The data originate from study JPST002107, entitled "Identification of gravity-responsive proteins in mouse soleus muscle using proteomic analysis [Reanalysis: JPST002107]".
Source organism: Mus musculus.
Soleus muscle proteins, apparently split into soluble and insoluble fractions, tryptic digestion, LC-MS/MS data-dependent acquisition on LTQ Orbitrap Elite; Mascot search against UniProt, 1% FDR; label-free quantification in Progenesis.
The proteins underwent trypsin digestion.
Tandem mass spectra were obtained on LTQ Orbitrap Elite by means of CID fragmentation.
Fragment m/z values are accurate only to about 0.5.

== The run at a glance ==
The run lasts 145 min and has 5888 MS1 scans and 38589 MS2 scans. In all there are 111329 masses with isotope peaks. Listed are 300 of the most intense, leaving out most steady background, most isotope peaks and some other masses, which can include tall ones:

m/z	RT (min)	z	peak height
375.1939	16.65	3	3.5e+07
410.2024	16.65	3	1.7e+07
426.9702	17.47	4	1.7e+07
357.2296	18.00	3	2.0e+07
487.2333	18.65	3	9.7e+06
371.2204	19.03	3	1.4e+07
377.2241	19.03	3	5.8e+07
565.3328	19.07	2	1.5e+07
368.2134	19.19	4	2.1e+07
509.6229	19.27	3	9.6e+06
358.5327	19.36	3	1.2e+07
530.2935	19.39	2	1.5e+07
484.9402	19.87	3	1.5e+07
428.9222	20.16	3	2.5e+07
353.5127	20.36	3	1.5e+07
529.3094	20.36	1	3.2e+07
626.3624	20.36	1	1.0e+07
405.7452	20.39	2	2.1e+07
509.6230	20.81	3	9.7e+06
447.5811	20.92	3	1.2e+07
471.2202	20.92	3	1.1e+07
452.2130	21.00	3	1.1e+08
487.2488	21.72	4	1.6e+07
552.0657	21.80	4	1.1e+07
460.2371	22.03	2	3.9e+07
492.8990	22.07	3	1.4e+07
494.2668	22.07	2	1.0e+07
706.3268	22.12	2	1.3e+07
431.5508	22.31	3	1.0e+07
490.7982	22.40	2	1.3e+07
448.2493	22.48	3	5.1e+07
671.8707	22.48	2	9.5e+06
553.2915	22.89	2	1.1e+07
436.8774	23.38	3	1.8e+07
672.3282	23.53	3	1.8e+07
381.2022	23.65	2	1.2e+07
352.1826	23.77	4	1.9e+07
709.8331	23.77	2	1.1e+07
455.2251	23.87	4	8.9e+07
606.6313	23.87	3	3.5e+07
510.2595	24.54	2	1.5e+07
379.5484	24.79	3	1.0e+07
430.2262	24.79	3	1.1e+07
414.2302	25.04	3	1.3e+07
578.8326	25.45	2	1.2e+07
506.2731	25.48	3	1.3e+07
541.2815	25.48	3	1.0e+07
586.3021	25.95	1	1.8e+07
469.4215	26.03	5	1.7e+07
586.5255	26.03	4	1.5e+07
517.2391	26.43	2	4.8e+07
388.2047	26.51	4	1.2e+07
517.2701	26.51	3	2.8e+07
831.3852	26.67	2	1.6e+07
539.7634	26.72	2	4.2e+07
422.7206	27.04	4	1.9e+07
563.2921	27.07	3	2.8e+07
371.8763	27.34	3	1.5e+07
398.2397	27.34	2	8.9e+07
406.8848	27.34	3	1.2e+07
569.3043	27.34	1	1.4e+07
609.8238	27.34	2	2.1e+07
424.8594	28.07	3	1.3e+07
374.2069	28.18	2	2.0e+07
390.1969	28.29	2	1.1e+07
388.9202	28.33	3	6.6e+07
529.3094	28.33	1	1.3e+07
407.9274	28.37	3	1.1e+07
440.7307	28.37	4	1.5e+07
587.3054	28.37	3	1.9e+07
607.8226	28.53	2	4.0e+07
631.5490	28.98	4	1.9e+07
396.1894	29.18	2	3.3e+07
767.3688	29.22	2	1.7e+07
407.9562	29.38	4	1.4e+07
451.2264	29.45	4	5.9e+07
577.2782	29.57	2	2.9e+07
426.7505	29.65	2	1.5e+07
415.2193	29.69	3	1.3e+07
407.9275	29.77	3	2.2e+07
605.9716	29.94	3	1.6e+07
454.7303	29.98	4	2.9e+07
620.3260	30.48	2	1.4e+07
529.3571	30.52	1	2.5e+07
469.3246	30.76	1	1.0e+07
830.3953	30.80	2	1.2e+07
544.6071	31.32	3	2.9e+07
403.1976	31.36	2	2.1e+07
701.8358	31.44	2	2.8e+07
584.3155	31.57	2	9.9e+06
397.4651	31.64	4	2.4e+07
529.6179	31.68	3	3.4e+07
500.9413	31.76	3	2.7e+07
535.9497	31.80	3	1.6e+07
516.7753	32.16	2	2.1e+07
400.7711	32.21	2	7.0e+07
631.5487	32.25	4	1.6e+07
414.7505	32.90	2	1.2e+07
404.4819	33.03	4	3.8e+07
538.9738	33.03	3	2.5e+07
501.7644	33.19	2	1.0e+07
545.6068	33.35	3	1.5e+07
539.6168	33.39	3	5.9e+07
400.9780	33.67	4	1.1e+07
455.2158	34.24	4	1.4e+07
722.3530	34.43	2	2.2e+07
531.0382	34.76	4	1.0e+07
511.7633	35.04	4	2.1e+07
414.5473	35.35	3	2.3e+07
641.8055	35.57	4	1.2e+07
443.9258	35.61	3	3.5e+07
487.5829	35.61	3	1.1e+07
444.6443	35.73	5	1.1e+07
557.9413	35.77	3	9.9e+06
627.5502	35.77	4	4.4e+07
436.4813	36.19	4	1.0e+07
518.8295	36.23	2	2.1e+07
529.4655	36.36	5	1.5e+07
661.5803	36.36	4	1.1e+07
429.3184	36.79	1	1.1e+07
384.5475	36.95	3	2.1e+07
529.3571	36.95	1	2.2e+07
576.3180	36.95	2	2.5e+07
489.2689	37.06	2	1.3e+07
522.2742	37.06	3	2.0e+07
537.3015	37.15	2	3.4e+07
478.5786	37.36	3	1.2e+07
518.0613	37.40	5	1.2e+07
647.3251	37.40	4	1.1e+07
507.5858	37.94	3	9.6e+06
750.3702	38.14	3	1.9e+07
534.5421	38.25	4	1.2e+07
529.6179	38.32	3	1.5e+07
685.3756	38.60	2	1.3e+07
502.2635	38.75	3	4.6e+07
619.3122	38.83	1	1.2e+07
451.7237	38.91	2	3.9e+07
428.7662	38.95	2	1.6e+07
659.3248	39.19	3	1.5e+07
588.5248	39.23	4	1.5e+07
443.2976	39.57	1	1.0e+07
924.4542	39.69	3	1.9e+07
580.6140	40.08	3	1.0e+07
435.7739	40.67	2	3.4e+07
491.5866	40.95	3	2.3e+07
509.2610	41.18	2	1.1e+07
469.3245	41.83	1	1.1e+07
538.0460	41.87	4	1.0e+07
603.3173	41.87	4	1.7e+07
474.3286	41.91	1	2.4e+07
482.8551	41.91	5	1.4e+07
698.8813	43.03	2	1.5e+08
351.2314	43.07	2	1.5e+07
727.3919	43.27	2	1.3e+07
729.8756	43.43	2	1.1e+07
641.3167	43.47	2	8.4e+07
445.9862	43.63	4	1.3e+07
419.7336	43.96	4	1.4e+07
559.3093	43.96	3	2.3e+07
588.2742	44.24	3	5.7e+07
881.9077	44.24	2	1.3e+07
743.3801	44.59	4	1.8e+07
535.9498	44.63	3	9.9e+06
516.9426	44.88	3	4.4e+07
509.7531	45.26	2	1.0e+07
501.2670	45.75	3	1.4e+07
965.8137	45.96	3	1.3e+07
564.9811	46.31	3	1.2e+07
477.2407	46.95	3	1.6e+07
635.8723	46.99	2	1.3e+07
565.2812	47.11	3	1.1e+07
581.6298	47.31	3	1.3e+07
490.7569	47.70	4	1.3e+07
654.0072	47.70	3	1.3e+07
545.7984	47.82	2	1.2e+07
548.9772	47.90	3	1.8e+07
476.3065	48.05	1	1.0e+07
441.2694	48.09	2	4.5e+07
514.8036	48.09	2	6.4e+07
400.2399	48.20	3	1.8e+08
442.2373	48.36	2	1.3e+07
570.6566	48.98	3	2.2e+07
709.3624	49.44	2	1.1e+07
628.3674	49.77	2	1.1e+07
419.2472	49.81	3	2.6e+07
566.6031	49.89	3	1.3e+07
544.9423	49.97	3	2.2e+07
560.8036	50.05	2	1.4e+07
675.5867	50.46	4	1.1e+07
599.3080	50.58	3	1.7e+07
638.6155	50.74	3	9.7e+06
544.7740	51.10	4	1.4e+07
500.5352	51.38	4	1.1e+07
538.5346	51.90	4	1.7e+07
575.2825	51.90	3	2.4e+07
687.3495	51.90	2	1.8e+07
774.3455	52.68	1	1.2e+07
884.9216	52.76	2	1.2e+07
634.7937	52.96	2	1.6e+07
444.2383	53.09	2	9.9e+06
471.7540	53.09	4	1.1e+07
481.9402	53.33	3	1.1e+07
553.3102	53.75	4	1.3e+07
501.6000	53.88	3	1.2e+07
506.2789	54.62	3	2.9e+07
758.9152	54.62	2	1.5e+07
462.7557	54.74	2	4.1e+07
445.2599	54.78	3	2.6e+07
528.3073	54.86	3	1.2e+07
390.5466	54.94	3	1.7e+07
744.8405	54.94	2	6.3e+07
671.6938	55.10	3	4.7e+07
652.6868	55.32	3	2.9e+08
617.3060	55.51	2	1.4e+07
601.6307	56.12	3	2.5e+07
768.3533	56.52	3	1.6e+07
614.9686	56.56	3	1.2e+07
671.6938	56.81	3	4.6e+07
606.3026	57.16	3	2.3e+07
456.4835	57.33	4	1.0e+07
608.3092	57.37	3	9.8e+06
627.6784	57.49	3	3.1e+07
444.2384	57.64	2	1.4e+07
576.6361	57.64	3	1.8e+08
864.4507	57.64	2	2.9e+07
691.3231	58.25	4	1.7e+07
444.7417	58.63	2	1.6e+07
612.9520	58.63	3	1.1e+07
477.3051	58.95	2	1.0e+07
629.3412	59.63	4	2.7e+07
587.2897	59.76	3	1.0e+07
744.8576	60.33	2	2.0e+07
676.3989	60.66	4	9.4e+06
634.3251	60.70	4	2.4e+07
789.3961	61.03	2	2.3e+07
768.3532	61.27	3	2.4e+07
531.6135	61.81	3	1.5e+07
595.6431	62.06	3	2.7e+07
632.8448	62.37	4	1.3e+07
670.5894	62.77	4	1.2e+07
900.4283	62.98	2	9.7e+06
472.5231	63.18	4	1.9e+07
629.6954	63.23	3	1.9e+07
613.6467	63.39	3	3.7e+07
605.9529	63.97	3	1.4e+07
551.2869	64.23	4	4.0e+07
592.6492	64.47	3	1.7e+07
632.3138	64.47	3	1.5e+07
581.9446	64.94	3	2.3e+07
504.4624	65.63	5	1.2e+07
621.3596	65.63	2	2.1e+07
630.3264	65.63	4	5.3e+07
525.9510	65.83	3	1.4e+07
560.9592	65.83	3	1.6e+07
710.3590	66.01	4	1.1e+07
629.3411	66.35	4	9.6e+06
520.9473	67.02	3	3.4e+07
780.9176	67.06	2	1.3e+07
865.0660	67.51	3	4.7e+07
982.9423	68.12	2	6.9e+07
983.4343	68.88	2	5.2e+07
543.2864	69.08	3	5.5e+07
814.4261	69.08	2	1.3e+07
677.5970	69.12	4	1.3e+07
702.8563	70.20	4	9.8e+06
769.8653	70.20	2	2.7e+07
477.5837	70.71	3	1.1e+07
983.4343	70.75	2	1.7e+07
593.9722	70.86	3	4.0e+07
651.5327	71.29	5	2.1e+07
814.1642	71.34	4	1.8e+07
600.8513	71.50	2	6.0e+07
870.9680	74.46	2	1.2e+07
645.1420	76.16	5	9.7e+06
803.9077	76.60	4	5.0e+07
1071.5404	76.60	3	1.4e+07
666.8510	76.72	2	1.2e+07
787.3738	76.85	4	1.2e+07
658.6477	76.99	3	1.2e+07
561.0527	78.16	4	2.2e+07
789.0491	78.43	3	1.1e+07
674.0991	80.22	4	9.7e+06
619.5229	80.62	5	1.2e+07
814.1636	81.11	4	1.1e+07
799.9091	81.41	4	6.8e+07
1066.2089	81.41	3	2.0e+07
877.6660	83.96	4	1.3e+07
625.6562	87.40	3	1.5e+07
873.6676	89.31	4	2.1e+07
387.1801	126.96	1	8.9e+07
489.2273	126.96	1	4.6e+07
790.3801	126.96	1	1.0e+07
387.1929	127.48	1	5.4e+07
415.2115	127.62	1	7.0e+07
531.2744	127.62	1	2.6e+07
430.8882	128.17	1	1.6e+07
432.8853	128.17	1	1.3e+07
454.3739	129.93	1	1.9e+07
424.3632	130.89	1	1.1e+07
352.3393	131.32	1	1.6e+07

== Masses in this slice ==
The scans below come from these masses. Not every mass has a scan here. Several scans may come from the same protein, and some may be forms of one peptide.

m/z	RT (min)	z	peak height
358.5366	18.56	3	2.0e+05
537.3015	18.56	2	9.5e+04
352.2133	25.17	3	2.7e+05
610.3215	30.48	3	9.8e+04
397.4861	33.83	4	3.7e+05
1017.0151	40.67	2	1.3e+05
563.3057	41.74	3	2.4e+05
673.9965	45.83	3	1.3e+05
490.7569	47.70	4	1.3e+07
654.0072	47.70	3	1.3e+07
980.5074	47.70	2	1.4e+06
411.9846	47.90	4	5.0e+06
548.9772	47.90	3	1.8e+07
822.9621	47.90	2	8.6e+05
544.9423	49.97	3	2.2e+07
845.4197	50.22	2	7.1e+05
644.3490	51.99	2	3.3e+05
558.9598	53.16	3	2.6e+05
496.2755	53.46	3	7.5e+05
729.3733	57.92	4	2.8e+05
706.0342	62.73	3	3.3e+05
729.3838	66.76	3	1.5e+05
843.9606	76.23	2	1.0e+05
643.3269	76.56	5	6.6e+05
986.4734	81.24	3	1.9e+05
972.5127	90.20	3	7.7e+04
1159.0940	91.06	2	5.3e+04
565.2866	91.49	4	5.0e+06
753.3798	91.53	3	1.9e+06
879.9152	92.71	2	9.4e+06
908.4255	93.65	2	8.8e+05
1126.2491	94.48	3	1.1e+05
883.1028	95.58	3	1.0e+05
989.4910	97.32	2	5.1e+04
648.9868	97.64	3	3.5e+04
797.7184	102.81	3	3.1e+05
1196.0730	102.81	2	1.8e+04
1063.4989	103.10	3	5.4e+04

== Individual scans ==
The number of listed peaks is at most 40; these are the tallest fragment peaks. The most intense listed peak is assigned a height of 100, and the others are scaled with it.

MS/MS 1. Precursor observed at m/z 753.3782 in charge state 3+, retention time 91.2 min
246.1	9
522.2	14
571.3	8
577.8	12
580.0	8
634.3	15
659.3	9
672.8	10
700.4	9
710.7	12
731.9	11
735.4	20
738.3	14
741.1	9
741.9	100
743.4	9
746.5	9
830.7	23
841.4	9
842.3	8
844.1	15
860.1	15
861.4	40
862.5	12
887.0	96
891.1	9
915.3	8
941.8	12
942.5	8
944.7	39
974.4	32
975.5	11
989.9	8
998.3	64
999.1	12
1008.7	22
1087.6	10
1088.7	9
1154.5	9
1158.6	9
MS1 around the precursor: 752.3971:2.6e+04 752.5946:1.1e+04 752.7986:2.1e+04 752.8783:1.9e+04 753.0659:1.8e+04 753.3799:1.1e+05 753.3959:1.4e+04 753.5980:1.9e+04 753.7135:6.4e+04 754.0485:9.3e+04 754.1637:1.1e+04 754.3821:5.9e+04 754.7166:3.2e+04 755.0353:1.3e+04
Suggested sequence: QNKDLMELQALIDSHFEAR
ID confidence: firm
Other contenders: none
Marked peaks:
  246.1 y2
  522.2 y4
  580.0 y10 2+
  659.3 y5
  672.8 y17 3+
  700.4 y12 2+
  710.7 y18 3+
  746.5 y6
  830.7 y14 2+
  841.4 b7-H2O
  860.1 b15-H2O 2+
  861.4 y7
  862.5 y7 iso1
  887.0 y15 2+
  942.5 b16 2+
  944.7 y16 2+
  974.4 y8
  975.5 y8 iso1
  998.3 b17-H2O 2+
  1008.7 y17 2+
  1087.6 y9
  1158.6 y10

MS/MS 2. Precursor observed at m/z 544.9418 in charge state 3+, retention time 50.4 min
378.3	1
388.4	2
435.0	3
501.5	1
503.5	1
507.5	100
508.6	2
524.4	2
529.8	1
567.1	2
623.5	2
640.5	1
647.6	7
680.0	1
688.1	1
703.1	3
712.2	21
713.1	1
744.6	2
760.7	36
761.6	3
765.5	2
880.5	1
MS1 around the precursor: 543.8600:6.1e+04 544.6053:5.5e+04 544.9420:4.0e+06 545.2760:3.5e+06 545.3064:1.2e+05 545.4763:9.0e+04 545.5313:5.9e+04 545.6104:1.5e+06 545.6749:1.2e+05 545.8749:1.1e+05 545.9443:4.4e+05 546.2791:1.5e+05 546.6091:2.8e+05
Suggested sequence: IPEGEKVDFDDIQK
ID confidence: firm
Other contenders: none
Marked peaks:
  435.0 b8 2+
  507.5 y13 3+
  647.6 y11 2+
  703.1 y12-H2O 2+
  712.2 y12 2+
  760.7 y13 2+

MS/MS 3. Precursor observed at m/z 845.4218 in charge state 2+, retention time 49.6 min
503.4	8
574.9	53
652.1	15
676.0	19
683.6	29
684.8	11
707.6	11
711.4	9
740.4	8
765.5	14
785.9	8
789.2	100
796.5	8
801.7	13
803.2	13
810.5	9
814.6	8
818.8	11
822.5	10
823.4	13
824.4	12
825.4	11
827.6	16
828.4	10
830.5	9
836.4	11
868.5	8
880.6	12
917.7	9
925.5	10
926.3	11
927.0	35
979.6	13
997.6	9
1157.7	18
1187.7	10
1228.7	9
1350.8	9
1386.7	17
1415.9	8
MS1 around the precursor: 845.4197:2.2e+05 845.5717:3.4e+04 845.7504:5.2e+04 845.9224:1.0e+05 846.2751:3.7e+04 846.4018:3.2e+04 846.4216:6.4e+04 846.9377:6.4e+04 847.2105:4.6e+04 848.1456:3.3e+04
Against scan 2, this peptide measures about 57.03 Da heavier. Moved by the same mass, divided by the ion's charge: scan 2's y11 2+ to 676.0, y12 2+ to 740.4, y13 2+ to 789.2.
Suggested sequence: IPEGEK(+57.02)VDFDDIQK
ID confidence: tentative
Other contenders: IPEGE(+57.02)KVDFDDIQK (speculative)
Positional isomers that this scan does not fully resolve.
Marked peaks (best match):
  503.4 y4
  652.1 b11 2+
  676.0 y11 2+
  683.6 a6
  711.4 b6
  740.4 y12 2+
  765.5 y6
  789.2 y13 2+
  810.5 b7
  836.4 p-H2O 2+
  880.6 y7
  925.5 b8
  979.6 y8
  1187.7 b10
  1350.8 y11
  1415.9 b12

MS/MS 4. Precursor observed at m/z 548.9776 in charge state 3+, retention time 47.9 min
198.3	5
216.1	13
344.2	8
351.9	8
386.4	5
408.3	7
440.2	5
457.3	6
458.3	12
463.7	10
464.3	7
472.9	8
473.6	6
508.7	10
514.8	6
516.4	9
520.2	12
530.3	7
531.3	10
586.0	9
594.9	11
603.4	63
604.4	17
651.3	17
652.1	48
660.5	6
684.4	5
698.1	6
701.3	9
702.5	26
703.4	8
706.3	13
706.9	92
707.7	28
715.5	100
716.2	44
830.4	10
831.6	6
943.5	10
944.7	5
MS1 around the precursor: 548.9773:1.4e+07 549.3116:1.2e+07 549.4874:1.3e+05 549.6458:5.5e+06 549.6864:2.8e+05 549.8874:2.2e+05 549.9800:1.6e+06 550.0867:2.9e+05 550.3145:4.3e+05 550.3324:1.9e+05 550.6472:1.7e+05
Suggested sequence: SKQLEDELVSLQKK
ID confidence: firm
Other contenders: none
Marked peaks:
  198.3 b2-H2O
  216.1 b2
  344.2 b3
  351.9 y6 2+
  386.4 y3-NH3
  408.3 y7 2+
  457.3 b4
  472.9 y8 2+
  516.4 y4
  520.2 y13 3+
  530.3 y9 2+
  586.0 y10-H2O 2+
  594.9 y10 2+
  603.4 y5
  604.4 y5 iso1
  651.3 y11 2+
  701.3 b6
  702.5 y6
  703.4 y6 iso1
  715.5 y12 2+
  830.4 b7
  831.6 b7 iso1
  943.5 b8

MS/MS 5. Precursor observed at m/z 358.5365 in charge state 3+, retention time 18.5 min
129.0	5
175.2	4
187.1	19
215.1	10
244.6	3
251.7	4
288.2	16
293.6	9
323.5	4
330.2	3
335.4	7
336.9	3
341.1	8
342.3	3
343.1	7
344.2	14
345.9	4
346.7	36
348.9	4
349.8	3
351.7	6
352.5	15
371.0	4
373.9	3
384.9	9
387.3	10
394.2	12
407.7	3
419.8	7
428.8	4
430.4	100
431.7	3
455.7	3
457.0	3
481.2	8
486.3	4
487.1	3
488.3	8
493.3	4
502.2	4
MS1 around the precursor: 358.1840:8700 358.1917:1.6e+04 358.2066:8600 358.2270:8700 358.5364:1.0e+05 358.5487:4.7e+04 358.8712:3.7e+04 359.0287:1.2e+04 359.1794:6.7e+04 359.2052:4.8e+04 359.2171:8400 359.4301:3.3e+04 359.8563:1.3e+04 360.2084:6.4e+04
Suggested sequence: AKEQETVLR
ID confidence: firm
Other contenders: none
Marked peaks:
  175.2 y1
  288.2 y2
  293.6 b5 2+
  344.2 b6 2+
  384.9 b7-H2O 2+
  387.3 y3
  394.2 b7 2+
  488.3 y4

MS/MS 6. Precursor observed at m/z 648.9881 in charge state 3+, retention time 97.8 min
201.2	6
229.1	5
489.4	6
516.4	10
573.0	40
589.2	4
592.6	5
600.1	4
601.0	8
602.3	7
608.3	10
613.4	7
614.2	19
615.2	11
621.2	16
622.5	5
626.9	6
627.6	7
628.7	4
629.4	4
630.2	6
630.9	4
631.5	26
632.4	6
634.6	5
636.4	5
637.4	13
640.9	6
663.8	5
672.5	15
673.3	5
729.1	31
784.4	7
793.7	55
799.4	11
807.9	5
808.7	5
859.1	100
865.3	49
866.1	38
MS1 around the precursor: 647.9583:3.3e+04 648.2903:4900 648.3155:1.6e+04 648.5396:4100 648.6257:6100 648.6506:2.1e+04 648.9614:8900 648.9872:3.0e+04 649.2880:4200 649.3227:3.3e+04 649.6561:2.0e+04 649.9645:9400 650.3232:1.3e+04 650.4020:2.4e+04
Suggested sequence: DLMELQALIDSH(+57.02)FEAR
ID confidence: speculative
Other contenders: DLMELQALIDSHFE(+57.02)AR (speculative); DLMELQALID(+57.02)SHFEAR (speculative)
Positional isomers that this scan does not fully resolve.
Marked peaks (best match):
  201.2 a2
  489.4 b4
  516.4 y8 2+
  573.0 y9 2+
  602.3 b5
  608.3 y10 2+
  672.5 y11 2+
  729.1 y12 2+
  793.7 y13 2+
  859.1 y14 2+

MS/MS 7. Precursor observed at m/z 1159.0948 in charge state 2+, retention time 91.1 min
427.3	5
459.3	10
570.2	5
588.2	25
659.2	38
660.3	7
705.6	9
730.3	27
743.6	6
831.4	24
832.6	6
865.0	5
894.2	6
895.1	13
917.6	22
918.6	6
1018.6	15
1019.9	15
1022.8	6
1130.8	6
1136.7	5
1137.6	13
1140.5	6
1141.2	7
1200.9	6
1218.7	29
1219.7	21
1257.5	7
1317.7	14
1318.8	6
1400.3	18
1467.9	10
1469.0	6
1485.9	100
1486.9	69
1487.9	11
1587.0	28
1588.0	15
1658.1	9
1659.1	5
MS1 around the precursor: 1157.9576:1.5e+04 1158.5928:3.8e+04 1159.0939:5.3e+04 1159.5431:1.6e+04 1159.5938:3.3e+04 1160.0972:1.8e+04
Suggested sequence: (+43.01)-TEWEAATPAVAETPDIKLFGK
ID confidence: good
Other contenders: none
Marked peaks:
  659.2 y12 2+
  705.6 y6
  743.6 y14 2+
  865.0 y17 2+
  917.6 y8
  918.6 y8 iso1
  1018.6 y9
  1022.8 y19 2+
  1130.8 y10-NH3
  1200.9 y11-H2O
  1218.7 y11
  1219.7 y11 iso1
  1317.7 y12
  1318.8 y12 iso1
  1467.9 y14-H2O
  1469.0 y14-H2O iso1
  1485.9 y14
  1486.9 y14 iso1
  1587.0 y15
  1588.0 y15 iso1
  1658.1 y16
  1659.1 y16 iso1

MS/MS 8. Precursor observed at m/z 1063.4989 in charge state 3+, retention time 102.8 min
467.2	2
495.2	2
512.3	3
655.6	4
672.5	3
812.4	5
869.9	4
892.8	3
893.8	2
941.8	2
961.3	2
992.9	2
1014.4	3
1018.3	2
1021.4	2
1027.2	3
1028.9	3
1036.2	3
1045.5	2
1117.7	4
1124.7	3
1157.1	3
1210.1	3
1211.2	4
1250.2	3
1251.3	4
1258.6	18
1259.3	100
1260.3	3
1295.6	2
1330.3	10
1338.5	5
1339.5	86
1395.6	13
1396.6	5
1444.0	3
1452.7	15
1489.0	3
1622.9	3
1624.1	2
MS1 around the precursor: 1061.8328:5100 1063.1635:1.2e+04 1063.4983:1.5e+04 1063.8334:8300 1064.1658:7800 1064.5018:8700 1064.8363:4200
Suggested sequence: AAAANLC(+57.02)PGDVILAIDGFGTESMTHADAQ(+0.98)DR
ID confidence: speculative
Other contenders: none
Marked peaks:
  495.2 b6-NH3
  512.3 b6
  672.5 b7
  869.9 y16 2+
  1045.5 y9
  1124.7 y21 2+
  1250.2 y24-H2O 2+
  1259.3 y24 2+
  1330.3 y25-H2O 2+
  1339.5 y25 2+
  1395.6 y26 2+
  1452.7 y27 2+
  1622.9 b17

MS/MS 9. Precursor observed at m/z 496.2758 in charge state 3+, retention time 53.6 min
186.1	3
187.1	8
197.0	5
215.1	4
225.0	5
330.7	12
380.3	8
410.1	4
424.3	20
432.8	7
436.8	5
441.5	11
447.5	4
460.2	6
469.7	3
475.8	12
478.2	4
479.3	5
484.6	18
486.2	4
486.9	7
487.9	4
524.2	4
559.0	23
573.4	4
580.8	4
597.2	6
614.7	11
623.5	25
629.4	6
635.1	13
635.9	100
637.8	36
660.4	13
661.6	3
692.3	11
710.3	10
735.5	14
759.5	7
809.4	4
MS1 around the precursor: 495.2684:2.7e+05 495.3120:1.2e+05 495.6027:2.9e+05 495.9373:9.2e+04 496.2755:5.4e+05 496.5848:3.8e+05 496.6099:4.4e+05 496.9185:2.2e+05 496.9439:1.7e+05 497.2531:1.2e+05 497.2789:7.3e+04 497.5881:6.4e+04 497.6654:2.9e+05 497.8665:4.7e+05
Suggested sequence: QLEDELVSLQK(+57.02)K
ID confidence: fair
Other contenders: QLEDELVSLQKK(+57.02) (speculative)
Positional isomers that this scan does not fully resolve.
Marked peaks (best match):
  225.0 b2-NH3
  330.7 y5 2+
  380.3 y6 2+
  436.8 y7 2+
  460.2 y3
  486.2 b4
  559.0 y9 2+
  573.4 y4
  597.2 b5-H2O
  623.5 y10 2+
  660.4 y5
  661.6 y5 iso1
  710.3 b6-H2O
  759.5 y6
  809.4 b7-H2O

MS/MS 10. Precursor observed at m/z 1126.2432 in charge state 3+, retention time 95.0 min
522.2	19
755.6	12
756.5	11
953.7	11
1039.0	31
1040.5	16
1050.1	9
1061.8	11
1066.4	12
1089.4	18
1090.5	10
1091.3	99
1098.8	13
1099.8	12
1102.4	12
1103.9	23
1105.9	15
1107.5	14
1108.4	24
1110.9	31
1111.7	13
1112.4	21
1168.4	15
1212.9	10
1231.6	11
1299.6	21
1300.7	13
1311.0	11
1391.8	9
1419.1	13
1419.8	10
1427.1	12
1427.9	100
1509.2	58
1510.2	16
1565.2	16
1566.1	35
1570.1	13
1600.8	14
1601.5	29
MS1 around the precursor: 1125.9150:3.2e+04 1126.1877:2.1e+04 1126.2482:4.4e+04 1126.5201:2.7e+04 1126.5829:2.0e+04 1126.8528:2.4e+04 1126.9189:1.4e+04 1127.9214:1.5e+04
Suggested sequence: (+43.01)-AALSAGKVP(+15.99)PETIDSVIVGNVMQSSSDAAYLAR
ID confidence: speculative
Other contenders: (+43.01)-AALSAGKVPP(+15.99)ETIDSVIVGNVMQSSSDAAYLAR (speculative)
Positional isomers that this scan does not fully resolve.
Marked peaks (best match):
  522.2 y4
  953.7 y9
  1040.5 y10
  1098.8 y21 2+
  1168.4 y11
  1212.9 b24 2+
  1299.6 y12
  1300.7 y12 iso1
  1391.8 b14-H2O
  1427.9 b29 2+
  1566.1 b31 2+

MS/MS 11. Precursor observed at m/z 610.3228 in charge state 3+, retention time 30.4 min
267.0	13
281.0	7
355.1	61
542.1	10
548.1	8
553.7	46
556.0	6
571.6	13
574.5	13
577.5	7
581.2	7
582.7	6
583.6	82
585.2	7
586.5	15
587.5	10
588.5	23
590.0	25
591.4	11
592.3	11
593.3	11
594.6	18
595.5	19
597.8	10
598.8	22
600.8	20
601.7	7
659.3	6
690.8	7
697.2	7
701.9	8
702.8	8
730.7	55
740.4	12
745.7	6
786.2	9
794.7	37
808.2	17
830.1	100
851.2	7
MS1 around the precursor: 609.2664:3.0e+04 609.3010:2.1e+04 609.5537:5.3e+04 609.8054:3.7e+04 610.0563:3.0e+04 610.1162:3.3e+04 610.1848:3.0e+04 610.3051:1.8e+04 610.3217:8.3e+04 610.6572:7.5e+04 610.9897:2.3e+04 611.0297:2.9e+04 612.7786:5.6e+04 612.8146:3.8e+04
Suggested sequence: AVAQGNLSSADVQAAK(+57.02)NK
ID confidence: speculative
Other contenders: AVAQGNLSSAD(+57.02)VQAAKNK (speculative)
Positional isomers that this scan does not fully resolve.
Marked peaks (best match):
  553.7 y16 3+
  588.5 y11 2+ or y5
  701.9 y13 2+
  730.7 y14 2+
  794.7 y15 2+
  830.1 y16 2+

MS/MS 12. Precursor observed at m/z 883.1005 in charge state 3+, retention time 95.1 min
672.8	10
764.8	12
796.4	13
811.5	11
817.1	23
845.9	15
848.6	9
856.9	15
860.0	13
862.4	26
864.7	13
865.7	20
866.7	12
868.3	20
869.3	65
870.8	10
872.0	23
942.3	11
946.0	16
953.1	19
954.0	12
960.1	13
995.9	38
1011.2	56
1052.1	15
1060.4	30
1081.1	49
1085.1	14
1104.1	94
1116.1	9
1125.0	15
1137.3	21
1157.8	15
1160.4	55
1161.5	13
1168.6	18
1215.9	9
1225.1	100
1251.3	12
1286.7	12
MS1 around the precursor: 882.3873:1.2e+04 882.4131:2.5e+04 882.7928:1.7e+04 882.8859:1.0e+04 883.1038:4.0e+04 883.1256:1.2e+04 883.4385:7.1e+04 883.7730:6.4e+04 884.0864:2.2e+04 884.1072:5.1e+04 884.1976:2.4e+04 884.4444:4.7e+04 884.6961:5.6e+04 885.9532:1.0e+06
Suggested sequence: AKELWDTLYQLETDK(+57.02)FEFGEK
ID confidence: speculative
Other contenders: AKELWDTLYQLETD(+57.02)KFEFGEK (speculative); AKELWDTLYQLETDKFE(+57.02)FGEK (speculative); AKELWDTLYQLETDKFEFGE(+57.02)K (speculative)
Positional isomers that this scan does not fully resolve.
Marked peaks (best match):
  764.8 y12 2+
  796.4 b13 2+
  845.9 y13 2+
  953.1 y15 2+
  1160.4 y18 2+
  1251.3 b20 2+
  1286.7 y10

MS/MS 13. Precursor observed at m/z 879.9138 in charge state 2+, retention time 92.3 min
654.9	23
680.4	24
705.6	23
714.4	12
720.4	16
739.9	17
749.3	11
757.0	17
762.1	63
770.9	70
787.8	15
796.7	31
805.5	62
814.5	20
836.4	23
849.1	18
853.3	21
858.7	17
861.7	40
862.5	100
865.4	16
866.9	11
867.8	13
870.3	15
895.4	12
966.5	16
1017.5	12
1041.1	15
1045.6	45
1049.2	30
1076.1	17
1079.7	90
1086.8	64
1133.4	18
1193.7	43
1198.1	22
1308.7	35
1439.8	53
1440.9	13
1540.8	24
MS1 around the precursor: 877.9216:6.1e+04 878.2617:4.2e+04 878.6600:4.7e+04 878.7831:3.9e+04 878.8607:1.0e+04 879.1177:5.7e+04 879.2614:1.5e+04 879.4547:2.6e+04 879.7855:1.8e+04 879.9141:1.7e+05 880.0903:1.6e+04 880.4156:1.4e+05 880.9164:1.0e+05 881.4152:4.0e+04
Suggested sequence: AISEELDHALNDMTSI
ID confidence: firm
Other contenders: none
Marked peaks:
  680.4 y6
  720.4 b13 2+
  770.9 b14 2+
  814.5 b15 2+
  966.5 b9
  1079.7 b10
  1193.7 b11
  1308.7 b12
  1439.8 b13
  1440.9 b13 iso1
  1540.8 b14

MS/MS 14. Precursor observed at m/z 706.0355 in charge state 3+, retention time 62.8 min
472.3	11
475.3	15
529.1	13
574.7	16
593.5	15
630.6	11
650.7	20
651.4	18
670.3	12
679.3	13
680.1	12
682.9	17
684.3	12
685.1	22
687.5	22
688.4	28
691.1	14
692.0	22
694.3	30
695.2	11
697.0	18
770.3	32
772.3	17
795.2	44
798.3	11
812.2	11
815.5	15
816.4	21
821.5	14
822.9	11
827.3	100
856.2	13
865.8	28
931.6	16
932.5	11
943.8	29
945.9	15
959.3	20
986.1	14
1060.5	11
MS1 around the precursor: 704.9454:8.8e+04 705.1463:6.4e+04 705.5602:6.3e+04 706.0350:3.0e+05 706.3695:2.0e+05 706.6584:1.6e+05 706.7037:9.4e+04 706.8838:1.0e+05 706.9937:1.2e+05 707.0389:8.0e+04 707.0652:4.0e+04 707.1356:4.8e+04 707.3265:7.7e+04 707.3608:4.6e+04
Suggested sequence: (+57.02)-AAEDRSKQLEDELVSLQK
ID confidence: tentative
Other contenders: AAEDRSK(+57.02)QLEDELVSLQK (speculative)
Positional isomers that this scan does not fully resolve.
Marked peaks (best match):
  472.3 b8 2+
  475.3 y4
  529.1 b9 2+
  593.5 b10 2+
  670.3 b6-NH3 or y6-NH3
  687.5 y6
  772.3 b13 2+
  815.5 b7
  816.4 y7
  821.5 b14 2+
  931.6 y8
  932.5 y8 iso1
  959.3 y16 2+
  1060.5 y9

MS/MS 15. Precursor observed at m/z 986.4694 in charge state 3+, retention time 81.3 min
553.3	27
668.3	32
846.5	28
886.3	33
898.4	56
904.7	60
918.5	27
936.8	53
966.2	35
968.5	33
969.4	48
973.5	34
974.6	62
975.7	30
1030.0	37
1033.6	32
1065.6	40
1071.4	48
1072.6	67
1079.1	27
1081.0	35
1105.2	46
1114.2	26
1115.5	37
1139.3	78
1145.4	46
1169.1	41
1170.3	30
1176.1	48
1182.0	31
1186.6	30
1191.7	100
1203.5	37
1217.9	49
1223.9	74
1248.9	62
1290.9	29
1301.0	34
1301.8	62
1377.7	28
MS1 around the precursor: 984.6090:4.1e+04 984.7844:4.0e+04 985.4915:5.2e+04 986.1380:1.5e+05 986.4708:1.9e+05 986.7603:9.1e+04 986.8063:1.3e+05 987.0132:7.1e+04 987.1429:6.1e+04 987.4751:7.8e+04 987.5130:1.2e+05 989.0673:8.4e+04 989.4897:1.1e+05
Suggested sequence: IHYTNTSGVLTLEILDC(+57.02)QTEDGGTYR with an M+1 precursor
ID confidence: tentative
Other contenders: IHYTN(+0.98)TSGVLTLEILDC(+57.02)QTEDGGTYR (speculative)
Marked peaks (best match):
  553.3 y5
  668.3 y6
  846.5 a8
  886.3 b16 2+
  898.4 y8
  966.2 b17 2+
  973.5 b9
  1030.0 b18 2+
  1081.0 b19 2+
  1114.2 y20 2+
  1145.4 b20 2+
  1186.6 y10

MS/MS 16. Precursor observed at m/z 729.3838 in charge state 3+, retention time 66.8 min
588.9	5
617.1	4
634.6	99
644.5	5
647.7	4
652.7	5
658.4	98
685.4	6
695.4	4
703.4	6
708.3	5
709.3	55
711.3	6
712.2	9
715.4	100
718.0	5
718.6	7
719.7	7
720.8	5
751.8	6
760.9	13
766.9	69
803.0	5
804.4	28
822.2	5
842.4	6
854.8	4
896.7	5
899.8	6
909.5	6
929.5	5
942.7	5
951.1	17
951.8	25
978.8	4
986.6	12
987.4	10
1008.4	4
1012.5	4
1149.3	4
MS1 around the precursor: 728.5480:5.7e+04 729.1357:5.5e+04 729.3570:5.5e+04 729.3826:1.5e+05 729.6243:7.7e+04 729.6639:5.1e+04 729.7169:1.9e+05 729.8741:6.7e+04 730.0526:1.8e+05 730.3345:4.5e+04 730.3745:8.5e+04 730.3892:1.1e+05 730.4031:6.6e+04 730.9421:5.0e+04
Suggested sequence: LTAPK(+43.01)IPEGEKVDFDDIQK
ID confidence: speculative
Other contenders: LTAPKIPEGEK(+43.01)VDFDDIQK (speculative)
Positional isomers that this scan does not fully resolve.
Marked peaks (best match):
  634.6 y16 3+
  658.4 y17 3+
  712.2 y12 2+
  842.4 b15 2+
  951.1 y16 2+
  986.6 y17 2+

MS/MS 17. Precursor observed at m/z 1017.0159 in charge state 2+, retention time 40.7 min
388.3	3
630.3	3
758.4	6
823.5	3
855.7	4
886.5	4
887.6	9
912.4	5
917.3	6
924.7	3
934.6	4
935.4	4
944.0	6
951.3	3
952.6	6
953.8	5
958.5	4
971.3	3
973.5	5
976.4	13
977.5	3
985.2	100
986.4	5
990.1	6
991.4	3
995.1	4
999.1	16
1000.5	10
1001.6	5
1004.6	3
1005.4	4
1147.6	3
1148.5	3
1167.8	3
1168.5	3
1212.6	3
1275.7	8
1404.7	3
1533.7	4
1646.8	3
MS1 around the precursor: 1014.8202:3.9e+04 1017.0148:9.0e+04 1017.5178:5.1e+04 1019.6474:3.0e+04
Suggested sequence: AQK(+57.02)DEEKM(+15.99)EIQEIQLK
ID confidence: tentative
Other contenders: (+57.02)-AQKDEEKM(+15.99)EIQEIQLK (speculative); AQKD(+57.02)EEKM(+15.99)EIQEIQLK (speculative)
Positional isomers that this scan does not fully resolve.
Marked peaks (best match):
  388.3 y3
  630.3 y5
  886.5 b7
  887.6 b14 2+
  944.0 b15 2+
  1000.5 y8
  1001.6 y8 iso1
  1005.4 a8
  1147.6 y9
  1148.5 y9 iso1
  1404.7 y11
  1533.7 y12

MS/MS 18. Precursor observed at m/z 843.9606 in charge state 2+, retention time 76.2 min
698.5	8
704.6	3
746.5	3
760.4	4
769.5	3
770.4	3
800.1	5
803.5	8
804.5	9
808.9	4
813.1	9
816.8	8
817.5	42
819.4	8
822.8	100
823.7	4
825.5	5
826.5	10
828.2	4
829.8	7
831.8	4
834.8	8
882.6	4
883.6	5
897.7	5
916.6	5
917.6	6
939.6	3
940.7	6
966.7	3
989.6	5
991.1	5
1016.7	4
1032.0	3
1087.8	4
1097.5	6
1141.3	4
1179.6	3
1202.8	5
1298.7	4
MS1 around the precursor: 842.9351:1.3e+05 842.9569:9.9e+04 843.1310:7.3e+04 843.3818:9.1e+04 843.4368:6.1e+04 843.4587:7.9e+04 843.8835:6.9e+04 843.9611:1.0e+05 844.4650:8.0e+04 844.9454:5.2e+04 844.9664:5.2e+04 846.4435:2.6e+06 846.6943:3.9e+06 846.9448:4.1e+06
Suggested sequence: (+57.02)-LSGGIDFNQPLVITR
ID confidence: tentative
Other contenders: none
Marked peaks:
  698.5 y6
  826.5 y7
  834.8 p-H2O 2+
  940.7 y8
  989.6 b9
  1087.8 y9
  1202.8 y10
  1298.7 b12

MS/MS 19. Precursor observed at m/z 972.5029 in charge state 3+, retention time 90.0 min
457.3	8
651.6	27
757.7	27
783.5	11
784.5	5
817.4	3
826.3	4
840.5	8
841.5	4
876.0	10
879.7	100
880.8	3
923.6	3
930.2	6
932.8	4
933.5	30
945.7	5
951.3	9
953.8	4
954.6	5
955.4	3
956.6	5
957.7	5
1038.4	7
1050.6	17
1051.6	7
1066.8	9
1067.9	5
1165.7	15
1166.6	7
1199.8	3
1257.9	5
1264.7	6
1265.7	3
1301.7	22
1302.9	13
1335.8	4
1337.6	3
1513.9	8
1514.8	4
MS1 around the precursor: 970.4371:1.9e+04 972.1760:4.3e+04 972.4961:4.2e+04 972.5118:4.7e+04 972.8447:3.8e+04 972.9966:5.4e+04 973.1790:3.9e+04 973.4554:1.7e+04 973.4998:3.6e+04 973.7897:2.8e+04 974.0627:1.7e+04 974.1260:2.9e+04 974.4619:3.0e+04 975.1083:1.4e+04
Suggested sequence: N(+0.98)KFGC(+57.02)GPPVEIGPILAVDPLGPPTSPER
ID confidence: tentative
Other contenders: none
Marked peaks:
  783.5 y7
  784.5 y7 iso1
  826.3 b16 2+
  840.5 y8
  841.5 y8 iso1
  876.0 b17 2+
  933.5 b18 2+
  1050.6 y10
  1051.6 y10 iso1
  1066.8 b21 2+
  1165.7 y11
  1166.6 y11 iso1
  1264.7 y12
  1265.7 y12 iso1
  1335.8 y13

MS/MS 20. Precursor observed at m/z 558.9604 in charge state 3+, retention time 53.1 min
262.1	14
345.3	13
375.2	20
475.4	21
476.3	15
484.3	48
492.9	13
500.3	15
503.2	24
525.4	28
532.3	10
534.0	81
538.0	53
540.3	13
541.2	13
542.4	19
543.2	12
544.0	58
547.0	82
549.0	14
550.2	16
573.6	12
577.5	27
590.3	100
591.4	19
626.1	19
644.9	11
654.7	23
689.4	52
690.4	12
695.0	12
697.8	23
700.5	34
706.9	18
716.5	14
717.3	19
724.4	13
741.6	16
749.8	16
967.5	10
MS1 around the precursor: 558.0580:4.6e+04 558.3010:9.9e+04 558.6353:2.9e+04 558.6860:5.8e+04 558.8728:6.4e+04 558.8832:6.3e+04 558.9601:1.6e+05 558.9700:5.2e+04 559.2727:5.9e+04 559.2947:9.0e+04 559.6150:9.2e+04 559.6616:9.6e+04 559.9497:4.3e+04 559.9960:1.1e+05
Suggested sequence: QLDEK(+57.02)DSLVSQLSR
ID confidence: speculative
Other contenders: (+57.02)-QLDEKDSLVSQLSR (speculative); QLDE(+57.02)KDSLVSQLSR (speculative); QLD(+57.02)EKDSLVSQLSR (speculative)
Positional isomers that this scan does not fully resolve.
Marked peaks (best match):
  262.1 y2
  345.3 y6 2+
  375.2 y3
  503.2 y4
  590.3 y5
  591.4 y5 iso1
  689.4 y6
  690.4 y6 iso1
  717.3 y12 2+

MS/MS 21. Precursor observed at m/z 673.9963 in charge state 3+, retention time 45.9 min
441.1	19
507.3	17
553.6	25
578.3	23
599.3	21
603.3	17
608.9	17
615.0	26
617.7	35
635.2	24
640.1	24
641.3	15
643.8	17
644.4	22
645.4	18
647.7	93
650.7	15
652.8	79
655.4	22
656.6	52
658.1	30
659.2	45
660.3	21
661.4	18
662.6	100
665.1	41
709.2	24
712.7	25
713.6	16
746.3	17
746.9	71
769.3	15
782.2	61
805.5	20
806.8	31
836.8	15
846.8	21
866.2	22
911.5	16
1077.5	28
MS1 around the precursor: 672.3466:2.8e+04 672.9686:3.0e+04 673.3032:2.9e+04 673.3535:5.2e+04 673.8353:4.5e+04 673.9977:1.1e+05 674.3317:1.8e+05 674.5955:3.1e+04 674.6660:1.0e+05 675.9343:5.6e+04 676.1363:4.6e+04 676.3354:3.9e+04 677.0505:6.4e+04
Suggested sequence: QAEEAEEQSNVNLAK(+57.02)FR
ID confidence: fair
Other contenders: none
Marked peaks:
  441.1 b4-NH3
  507.3 y3
  553.6 y9 2+
  578.3 y4
  599.3 b11-H2O 2+
  617.7 y10 2+
  656.6 b12-H2O 2+
  658.1 b6
  665.1 b12 2+
  746.3 y12 2+
  769.3 b7-H2O
  782.2 y13 2+
  805.5 y6
  846.8 y14 2+

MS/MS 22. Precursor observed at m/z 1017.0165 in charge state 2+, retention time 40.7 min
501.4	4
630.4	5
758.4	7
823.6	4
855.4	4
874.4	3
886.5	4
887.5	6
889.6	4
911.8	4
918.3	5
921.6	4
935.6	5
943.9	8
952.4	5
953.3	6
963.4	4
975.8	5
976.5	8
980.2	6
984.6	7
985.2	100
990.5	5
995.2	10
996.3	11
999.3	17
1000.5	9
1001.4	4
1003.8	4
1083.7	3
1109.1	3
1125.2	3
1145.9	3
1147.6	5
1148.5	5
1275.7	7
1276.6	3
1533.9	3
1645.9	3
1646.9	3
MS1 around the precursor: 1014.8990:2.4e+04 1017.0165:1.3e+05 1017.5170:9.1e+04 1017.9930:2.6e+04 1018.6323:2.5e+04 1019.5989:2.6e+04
Suggested sequence: (+57.02)-AQKDEEKM(+15.99)EIQEIQLK
ID confidence: tentative
Other contenders: AQK(+57.02)DEEKM(+15.99)EIQEIQLK (speculative)
Positional isomers that this scan does not fully resolve.
Marked peaks (best match):
  501.4 y4
  630.4 y5
  886.5 b7
  943.9 b15 2+ or y15-H2O 2+
  1147.6 y9
  1533.9 y12
  1645.9 b13
  1646.9 b13 iso1

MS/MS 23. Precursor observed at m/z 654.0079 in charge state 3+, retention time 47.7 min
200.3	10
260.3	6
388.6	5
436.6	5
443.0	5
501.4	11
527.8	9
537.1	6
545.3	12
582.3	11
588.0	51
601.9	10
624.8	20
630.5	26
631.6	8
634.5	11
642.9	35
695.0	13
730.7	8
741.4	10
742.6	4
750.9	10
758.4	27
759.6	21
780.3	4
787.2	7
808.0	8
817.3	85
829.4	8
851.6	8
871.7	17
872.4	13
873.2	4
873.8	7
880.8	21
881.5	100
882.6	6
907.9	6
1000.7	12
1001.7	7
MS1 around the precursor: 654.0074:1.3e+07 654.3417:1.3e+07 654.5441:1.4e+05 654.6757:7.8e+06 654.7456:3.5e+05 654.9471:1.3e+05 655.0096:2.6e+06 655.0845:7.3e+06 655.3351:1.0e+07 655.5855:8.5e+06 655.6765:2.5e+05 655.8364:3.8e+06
Suggested sequence: AQKDEEKMEIQEIQLK
ID confidence: firm
Other contenders: none
Marked peaks:
  200.3 b2
  260.3 y2
  436.6 y7 2+
  501.4 y4
  545.3 b9 2+ or y13 3+
  588.0 y14 3+
  601.9 b10 2+
  630.5 y5 or y10 2+
  695.0 y11 2+
  730.7 b12 2+
  741.4 y6-NH3
  742.6 y6-NH3 iso1
  750.9 y12-H2O 2+ or y12-NH3 2+
  758.4 y6
  787.2 b13 2+
  808.0 y13-H2O 2+
  817.3 y13 2+
  829.4 b7
  871.7 y7
  880.8 y14 2+
  907.9 b15 2+
  1000.7 y8
  1001.7 y8 iso1

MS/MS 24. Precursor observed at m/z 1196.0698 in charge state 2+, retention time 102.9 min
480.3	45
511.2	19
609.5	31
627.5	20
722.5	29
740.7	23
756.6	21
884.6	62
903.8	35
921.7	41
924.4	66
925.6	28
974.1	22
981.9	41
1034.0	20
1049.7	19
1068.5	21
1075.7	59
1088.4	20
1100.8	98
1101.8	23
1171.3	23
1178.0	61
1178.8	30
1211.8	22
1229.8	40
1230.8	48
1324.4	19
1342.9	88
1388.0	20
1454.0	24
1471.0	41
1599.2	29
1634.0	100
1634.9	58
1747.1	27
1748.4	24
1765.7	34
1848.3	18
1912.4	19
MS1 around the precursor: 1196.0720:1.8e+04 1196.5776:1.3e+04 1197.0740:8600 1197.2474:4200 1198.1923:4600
Suggested sequence: ELWDTLYQLETDKFEFGEK
ID confidence: firm
Other contenders: none
Marked peaks:
  480.3 y4
  609.5 y5
  627.5 b5-H2O
  740.7 b6-H2O
  756.6 y6
  884.6 y7
  921.7 b7
  1049.7 b8
  1100.8 y9
  1101.8 y9 iso1
  1211.8 y10-H2O
  1229.8 y10
  1342.9 y11
  1454.0 y12-NH3
  1471.0 y12
  1634.0 y13
  1634.9 y13 iso1
  1747.1 y14
  1848.3 y15

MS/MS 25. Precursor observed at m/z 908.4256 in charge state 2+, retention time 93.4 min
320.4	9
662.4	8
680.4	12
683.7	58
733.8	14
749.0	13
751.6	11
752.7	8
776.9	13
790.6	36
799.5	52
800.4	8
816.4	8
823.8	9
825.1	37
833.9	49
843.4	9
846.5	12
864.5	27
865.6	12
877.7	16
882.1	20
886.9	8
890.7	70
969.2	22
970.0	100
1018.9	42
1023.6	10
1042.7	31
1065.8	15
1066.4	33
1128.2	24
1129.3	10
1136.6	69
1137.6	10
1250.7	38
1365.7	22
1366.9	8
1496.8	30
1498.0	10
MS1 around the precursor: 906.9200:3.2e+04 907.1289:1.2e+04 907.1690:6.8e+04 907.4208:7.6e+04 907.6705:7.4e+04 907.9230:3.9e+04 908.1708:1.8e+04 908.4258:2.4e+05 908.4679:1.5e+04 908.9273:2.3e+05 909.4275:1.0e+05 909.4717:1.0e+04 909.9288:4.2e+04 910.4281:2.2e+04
Suggested sequence: AISEELDH(+57.02)ALNDMTSI
ID confidence: speculative
Other contenders: (+57.02)-AISEELDHALNDMTSI (speculative); AISEE(+57.02)LDHALNDMTSI (speculative); AISE(+57.02)ELDHALNDMTSI (speculative)
Positional isomers that this scan does not fully resolve.
Marked peaks (best match):
  320.4 y3
  662.4 y6-H2O
  680.4 y6
  683.7 b12 2+
  749.0 b13 2+
  799.5 b14 2+
  816.4 y14 2+
  846.5 y8-H2O
  864.5 y8
  865.6 y8 iso1
  1023.6 b9
  1136.6 b10
  1137.6 b10 iso1
  1250.7 b11
  1365.7 b12
  1366.9 b12 iso1
  1496.8 b13

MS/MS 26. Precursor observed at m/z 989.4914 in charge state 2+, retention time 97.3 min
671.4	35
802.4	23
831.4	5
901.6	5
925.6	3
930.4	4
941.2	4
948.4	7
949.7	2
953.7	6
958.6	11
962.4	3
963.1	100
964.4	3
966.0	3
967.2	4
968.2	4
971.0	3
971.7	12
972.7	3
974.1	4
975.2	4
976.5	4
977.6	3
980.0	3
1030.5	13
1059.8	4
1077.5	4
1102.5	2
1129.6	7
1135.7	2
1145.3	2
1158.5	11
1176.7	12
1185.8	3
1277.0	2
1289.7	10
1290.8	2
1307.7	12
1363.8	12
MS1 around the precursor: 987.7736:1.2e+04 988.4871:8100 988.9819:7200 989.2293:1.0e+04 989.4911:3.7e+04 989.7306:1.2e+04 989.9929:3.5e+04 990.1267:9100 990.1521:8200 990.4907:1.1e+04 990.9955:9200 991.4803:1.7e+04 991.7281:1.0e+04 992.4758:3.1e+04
Suggested sequence: no peptide assigned

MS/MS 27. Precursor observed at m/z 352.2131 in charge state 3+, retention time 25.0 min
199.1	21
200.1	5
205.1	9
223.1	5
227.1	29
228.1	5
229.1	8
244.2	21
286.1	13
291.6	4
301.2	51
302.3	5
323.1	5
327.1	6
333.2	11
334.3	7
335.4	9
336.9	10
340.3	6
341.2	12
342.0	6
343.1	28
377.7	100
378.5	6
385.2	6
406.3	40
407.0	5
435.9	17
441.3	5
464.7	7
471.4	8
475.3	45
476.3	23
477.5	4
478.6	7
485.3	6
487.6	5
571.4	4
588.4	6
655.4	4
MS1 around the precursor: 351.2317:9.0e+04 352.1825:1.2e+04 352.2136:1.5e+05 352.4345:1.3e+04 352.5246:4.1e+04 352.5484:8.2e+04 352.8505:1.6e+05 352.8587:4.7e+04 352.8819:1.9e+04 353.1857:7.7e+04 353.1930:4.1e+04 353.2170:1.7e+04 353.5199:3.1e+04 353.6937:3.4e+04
Suggested sequence: (+43.01)-AKLELAAAPK
ID confidence: fair
Other contenders: none
Marked peaks:
  227.1 y2-NH3
  229.1 y5 2+
  244.2 y2
  286.1 y6 2+
  335.4 b6 2+
  341.2 y7-H2O 2+
  406.3 b8 2+
  485.3 b4

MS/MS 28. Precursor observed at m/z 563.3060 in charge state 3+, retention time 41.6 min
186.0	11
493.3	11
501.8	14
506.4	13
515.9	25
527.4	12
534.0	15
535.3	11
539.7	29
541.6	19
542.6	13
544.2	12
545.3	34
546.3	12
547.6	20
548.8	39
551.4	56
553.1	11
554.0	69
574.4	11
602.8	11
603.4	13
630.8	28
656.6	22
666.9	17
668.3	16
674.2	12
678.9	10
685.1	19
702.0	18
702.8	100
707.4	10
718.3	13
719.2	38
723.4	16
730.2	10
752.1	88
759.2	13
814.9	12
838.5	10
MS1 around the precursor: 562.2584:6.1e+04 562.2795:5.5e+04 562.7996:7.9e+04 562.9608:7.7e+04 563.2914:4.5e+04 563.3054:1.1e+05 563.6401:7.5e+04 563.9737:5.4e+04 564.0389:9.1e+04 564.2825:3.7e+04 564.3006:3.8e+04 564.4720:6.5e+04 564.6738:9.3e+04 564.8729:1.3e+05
Suggested sequence: ANVAKPGLVDD(+57.02)FEKK
ID confidence: tentative
Other contenders: ANVAKPGLVDDFEK(+57.02)K (speculative); ANVAKPGLVDDFE(+57.02)KK (speculative)
Positional isomers that this scan does not fully resolve.
Marked peaks (best match):
  186.0 b2
  501.8 y13 3+
  539.7 y14 3+
  545.3 y9-H2O 2+
  551.4 y4
  554.0 y9 2+
  602.8 y10 2+
  666.9 y11 2+
  702.8 y12 2+
  707.4 b13 2+
  723.4 y5
  752.1 y13 2+
  838.5 y6

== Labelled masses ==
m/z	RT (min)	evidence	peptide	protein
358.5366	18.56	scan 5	AKEQETVLR	Ttn
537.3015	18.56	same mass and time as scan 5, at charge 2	AKEQETVLR	Ttn
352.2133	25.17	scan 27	(+43.01)-AKLELAAAPK (uncertain)	Ttn, if the peptide is right
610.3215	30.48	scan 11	AVAQGNLSSADVQAAK(+57.02)NK (only a guess)	Uqcrc2, if the peptide is right
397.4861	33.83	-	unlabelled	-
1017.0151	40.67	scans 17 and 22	(+57.02)-AQKDEEKM(+15.99)EIQEIQLK (uncertain)	Tpm1, if the peptide is right
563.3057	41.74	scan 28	ANVAKPGLVDD(+57.02)FEKK (only a guess)	Atp5pd, if the peptide is right
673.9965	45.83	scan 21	QAEEAEEQSNVNLAK(+57.02)FR (uncertain)	Myh1 (or a close relative), if the peptide is right
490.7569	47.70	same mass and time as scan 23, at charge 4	AQKDEEKMEIQEIQLK	Tpm1
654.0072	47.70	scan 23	AQKDEEKMEIQEIQLK	Tpm1
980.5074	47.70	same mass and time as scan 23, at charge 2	AQKDEEKMEIQEIQLK	Tpm1
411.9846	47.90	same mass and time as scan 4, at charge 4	SKQLEDELVSLQKK	Tpm1
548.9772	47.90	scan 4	SKQLEDELVSLQKK	Tpm1
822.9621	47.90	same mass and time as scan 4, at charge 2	SKQLEDELVSLQKK	Tpm1
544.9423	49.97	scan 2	IPEGEKVDFDDIQK	Tnnt3
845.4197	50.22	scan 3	IPEGEK(+57.02)VDFDDIQK (uncertain)	Tnnt3, if the peptide is right
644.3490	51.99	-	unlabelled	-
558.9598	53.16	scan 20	QLDEK(+57.02)DSLVSQLSR (only a guess)	Myh1, if the peptide is right
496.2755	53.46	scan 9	QLEDELVSLQK(+57.02)K (uncertain)	Tpm1, if the peptide is right
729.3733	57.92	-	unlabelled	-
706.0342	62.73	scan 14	(+57.02)-AAEDRSKQLEDELVSLQK (only a guess)	Tpm1, if the peptide is right
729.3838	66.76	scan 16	LTAPK(+43.01)IPEGEKVDFDDIQK (only a guess)	Tnnt3, if the peptide is right
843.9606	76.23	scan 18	(+57.02)-LSGGIDFNQPLVITR (only a guess)	Pdlim3, if the peptide is right
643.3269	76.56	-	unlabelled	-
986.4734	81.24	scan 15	IHYTNTSGVLTLEILDC(+57.02)QTEDGGTYR with an M+1 precursor (modification uncertain)	Ttn
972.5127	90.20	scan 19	N(+0.98)KFGC(+57.02)GPPVEIGPILAVDPLGPPTSPER (only a guess)	Ttn, if the peptide is right
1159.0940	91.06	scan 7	(+43.01)-TEWEAATPAVAETPDIKLFGK	Rps5
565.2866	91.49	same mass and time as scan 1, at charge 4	QNKDLMELQALIDSHFEAR	Tnnt3
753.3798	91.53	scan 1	QNKDLMELQALIDSHFEAR	Tnnt3
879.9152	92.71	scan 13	AISEELDHALNDMTSI	Tpm1
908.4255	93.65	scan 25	AISEELDH(+57.02)ALNDMTSI (only a guess)	Tpm1, if the peptide is right
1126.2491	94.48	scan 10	(+43.01)-AALSAGKVP(+15.99)PETIDSVIVGNVMQSSSDAAYLAR (only a guess)	Acaa2, if the peptide is right
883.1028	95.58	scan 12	AKELWDTLYQLETDK(+57.02)FEFGEK (only a guess)	Tnnt3, if the peptide is right
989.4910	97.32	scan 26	unlabelled	-
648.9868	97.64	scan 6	DLMELQALIDSH(+57.02)FEAR (only a guess)	Tnnt3, if the peptide is right
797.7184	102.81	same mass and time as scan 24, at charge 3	ELWDTLYQLETDKFEFGEK	Tnnt3
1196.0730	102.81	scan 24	ELWDTLYQLETDKFEFGEK	Tnnt3
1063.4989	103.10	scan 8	AAAANLC(+57.02)PGDVILAIDGFGTESMTHADAQ(+0.98)DR (only a guess)	Pdlim3, if the peptide is right

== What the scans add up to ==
- Scans 1, 2 and 24: 3 peptides of Troponin T, fast skeletal muscle (Tnnt3, Q9QZ47). These scans cover residues 62-75, 78-96 and 216-234 of its 272 residues. Scans 3, 6, 12 and 16 may belong here too.
- Scans 4, 13 and 23: 3 peptides of Tropomyosin alpha-1 chain (Tpm1, P58771). These scans cover residues 36-49, 134-149 and 269-284 of its 284 residues. Scans 9, 14, 17, 22 and 25 may belong here too.
- Scans 5 and 15: 2 peptides of Titin (Ttn, A2ASS6). These scans cover residues 667-675 and 34209-34234 of its 35213 residues. Scans 19 and 27 may belong here too.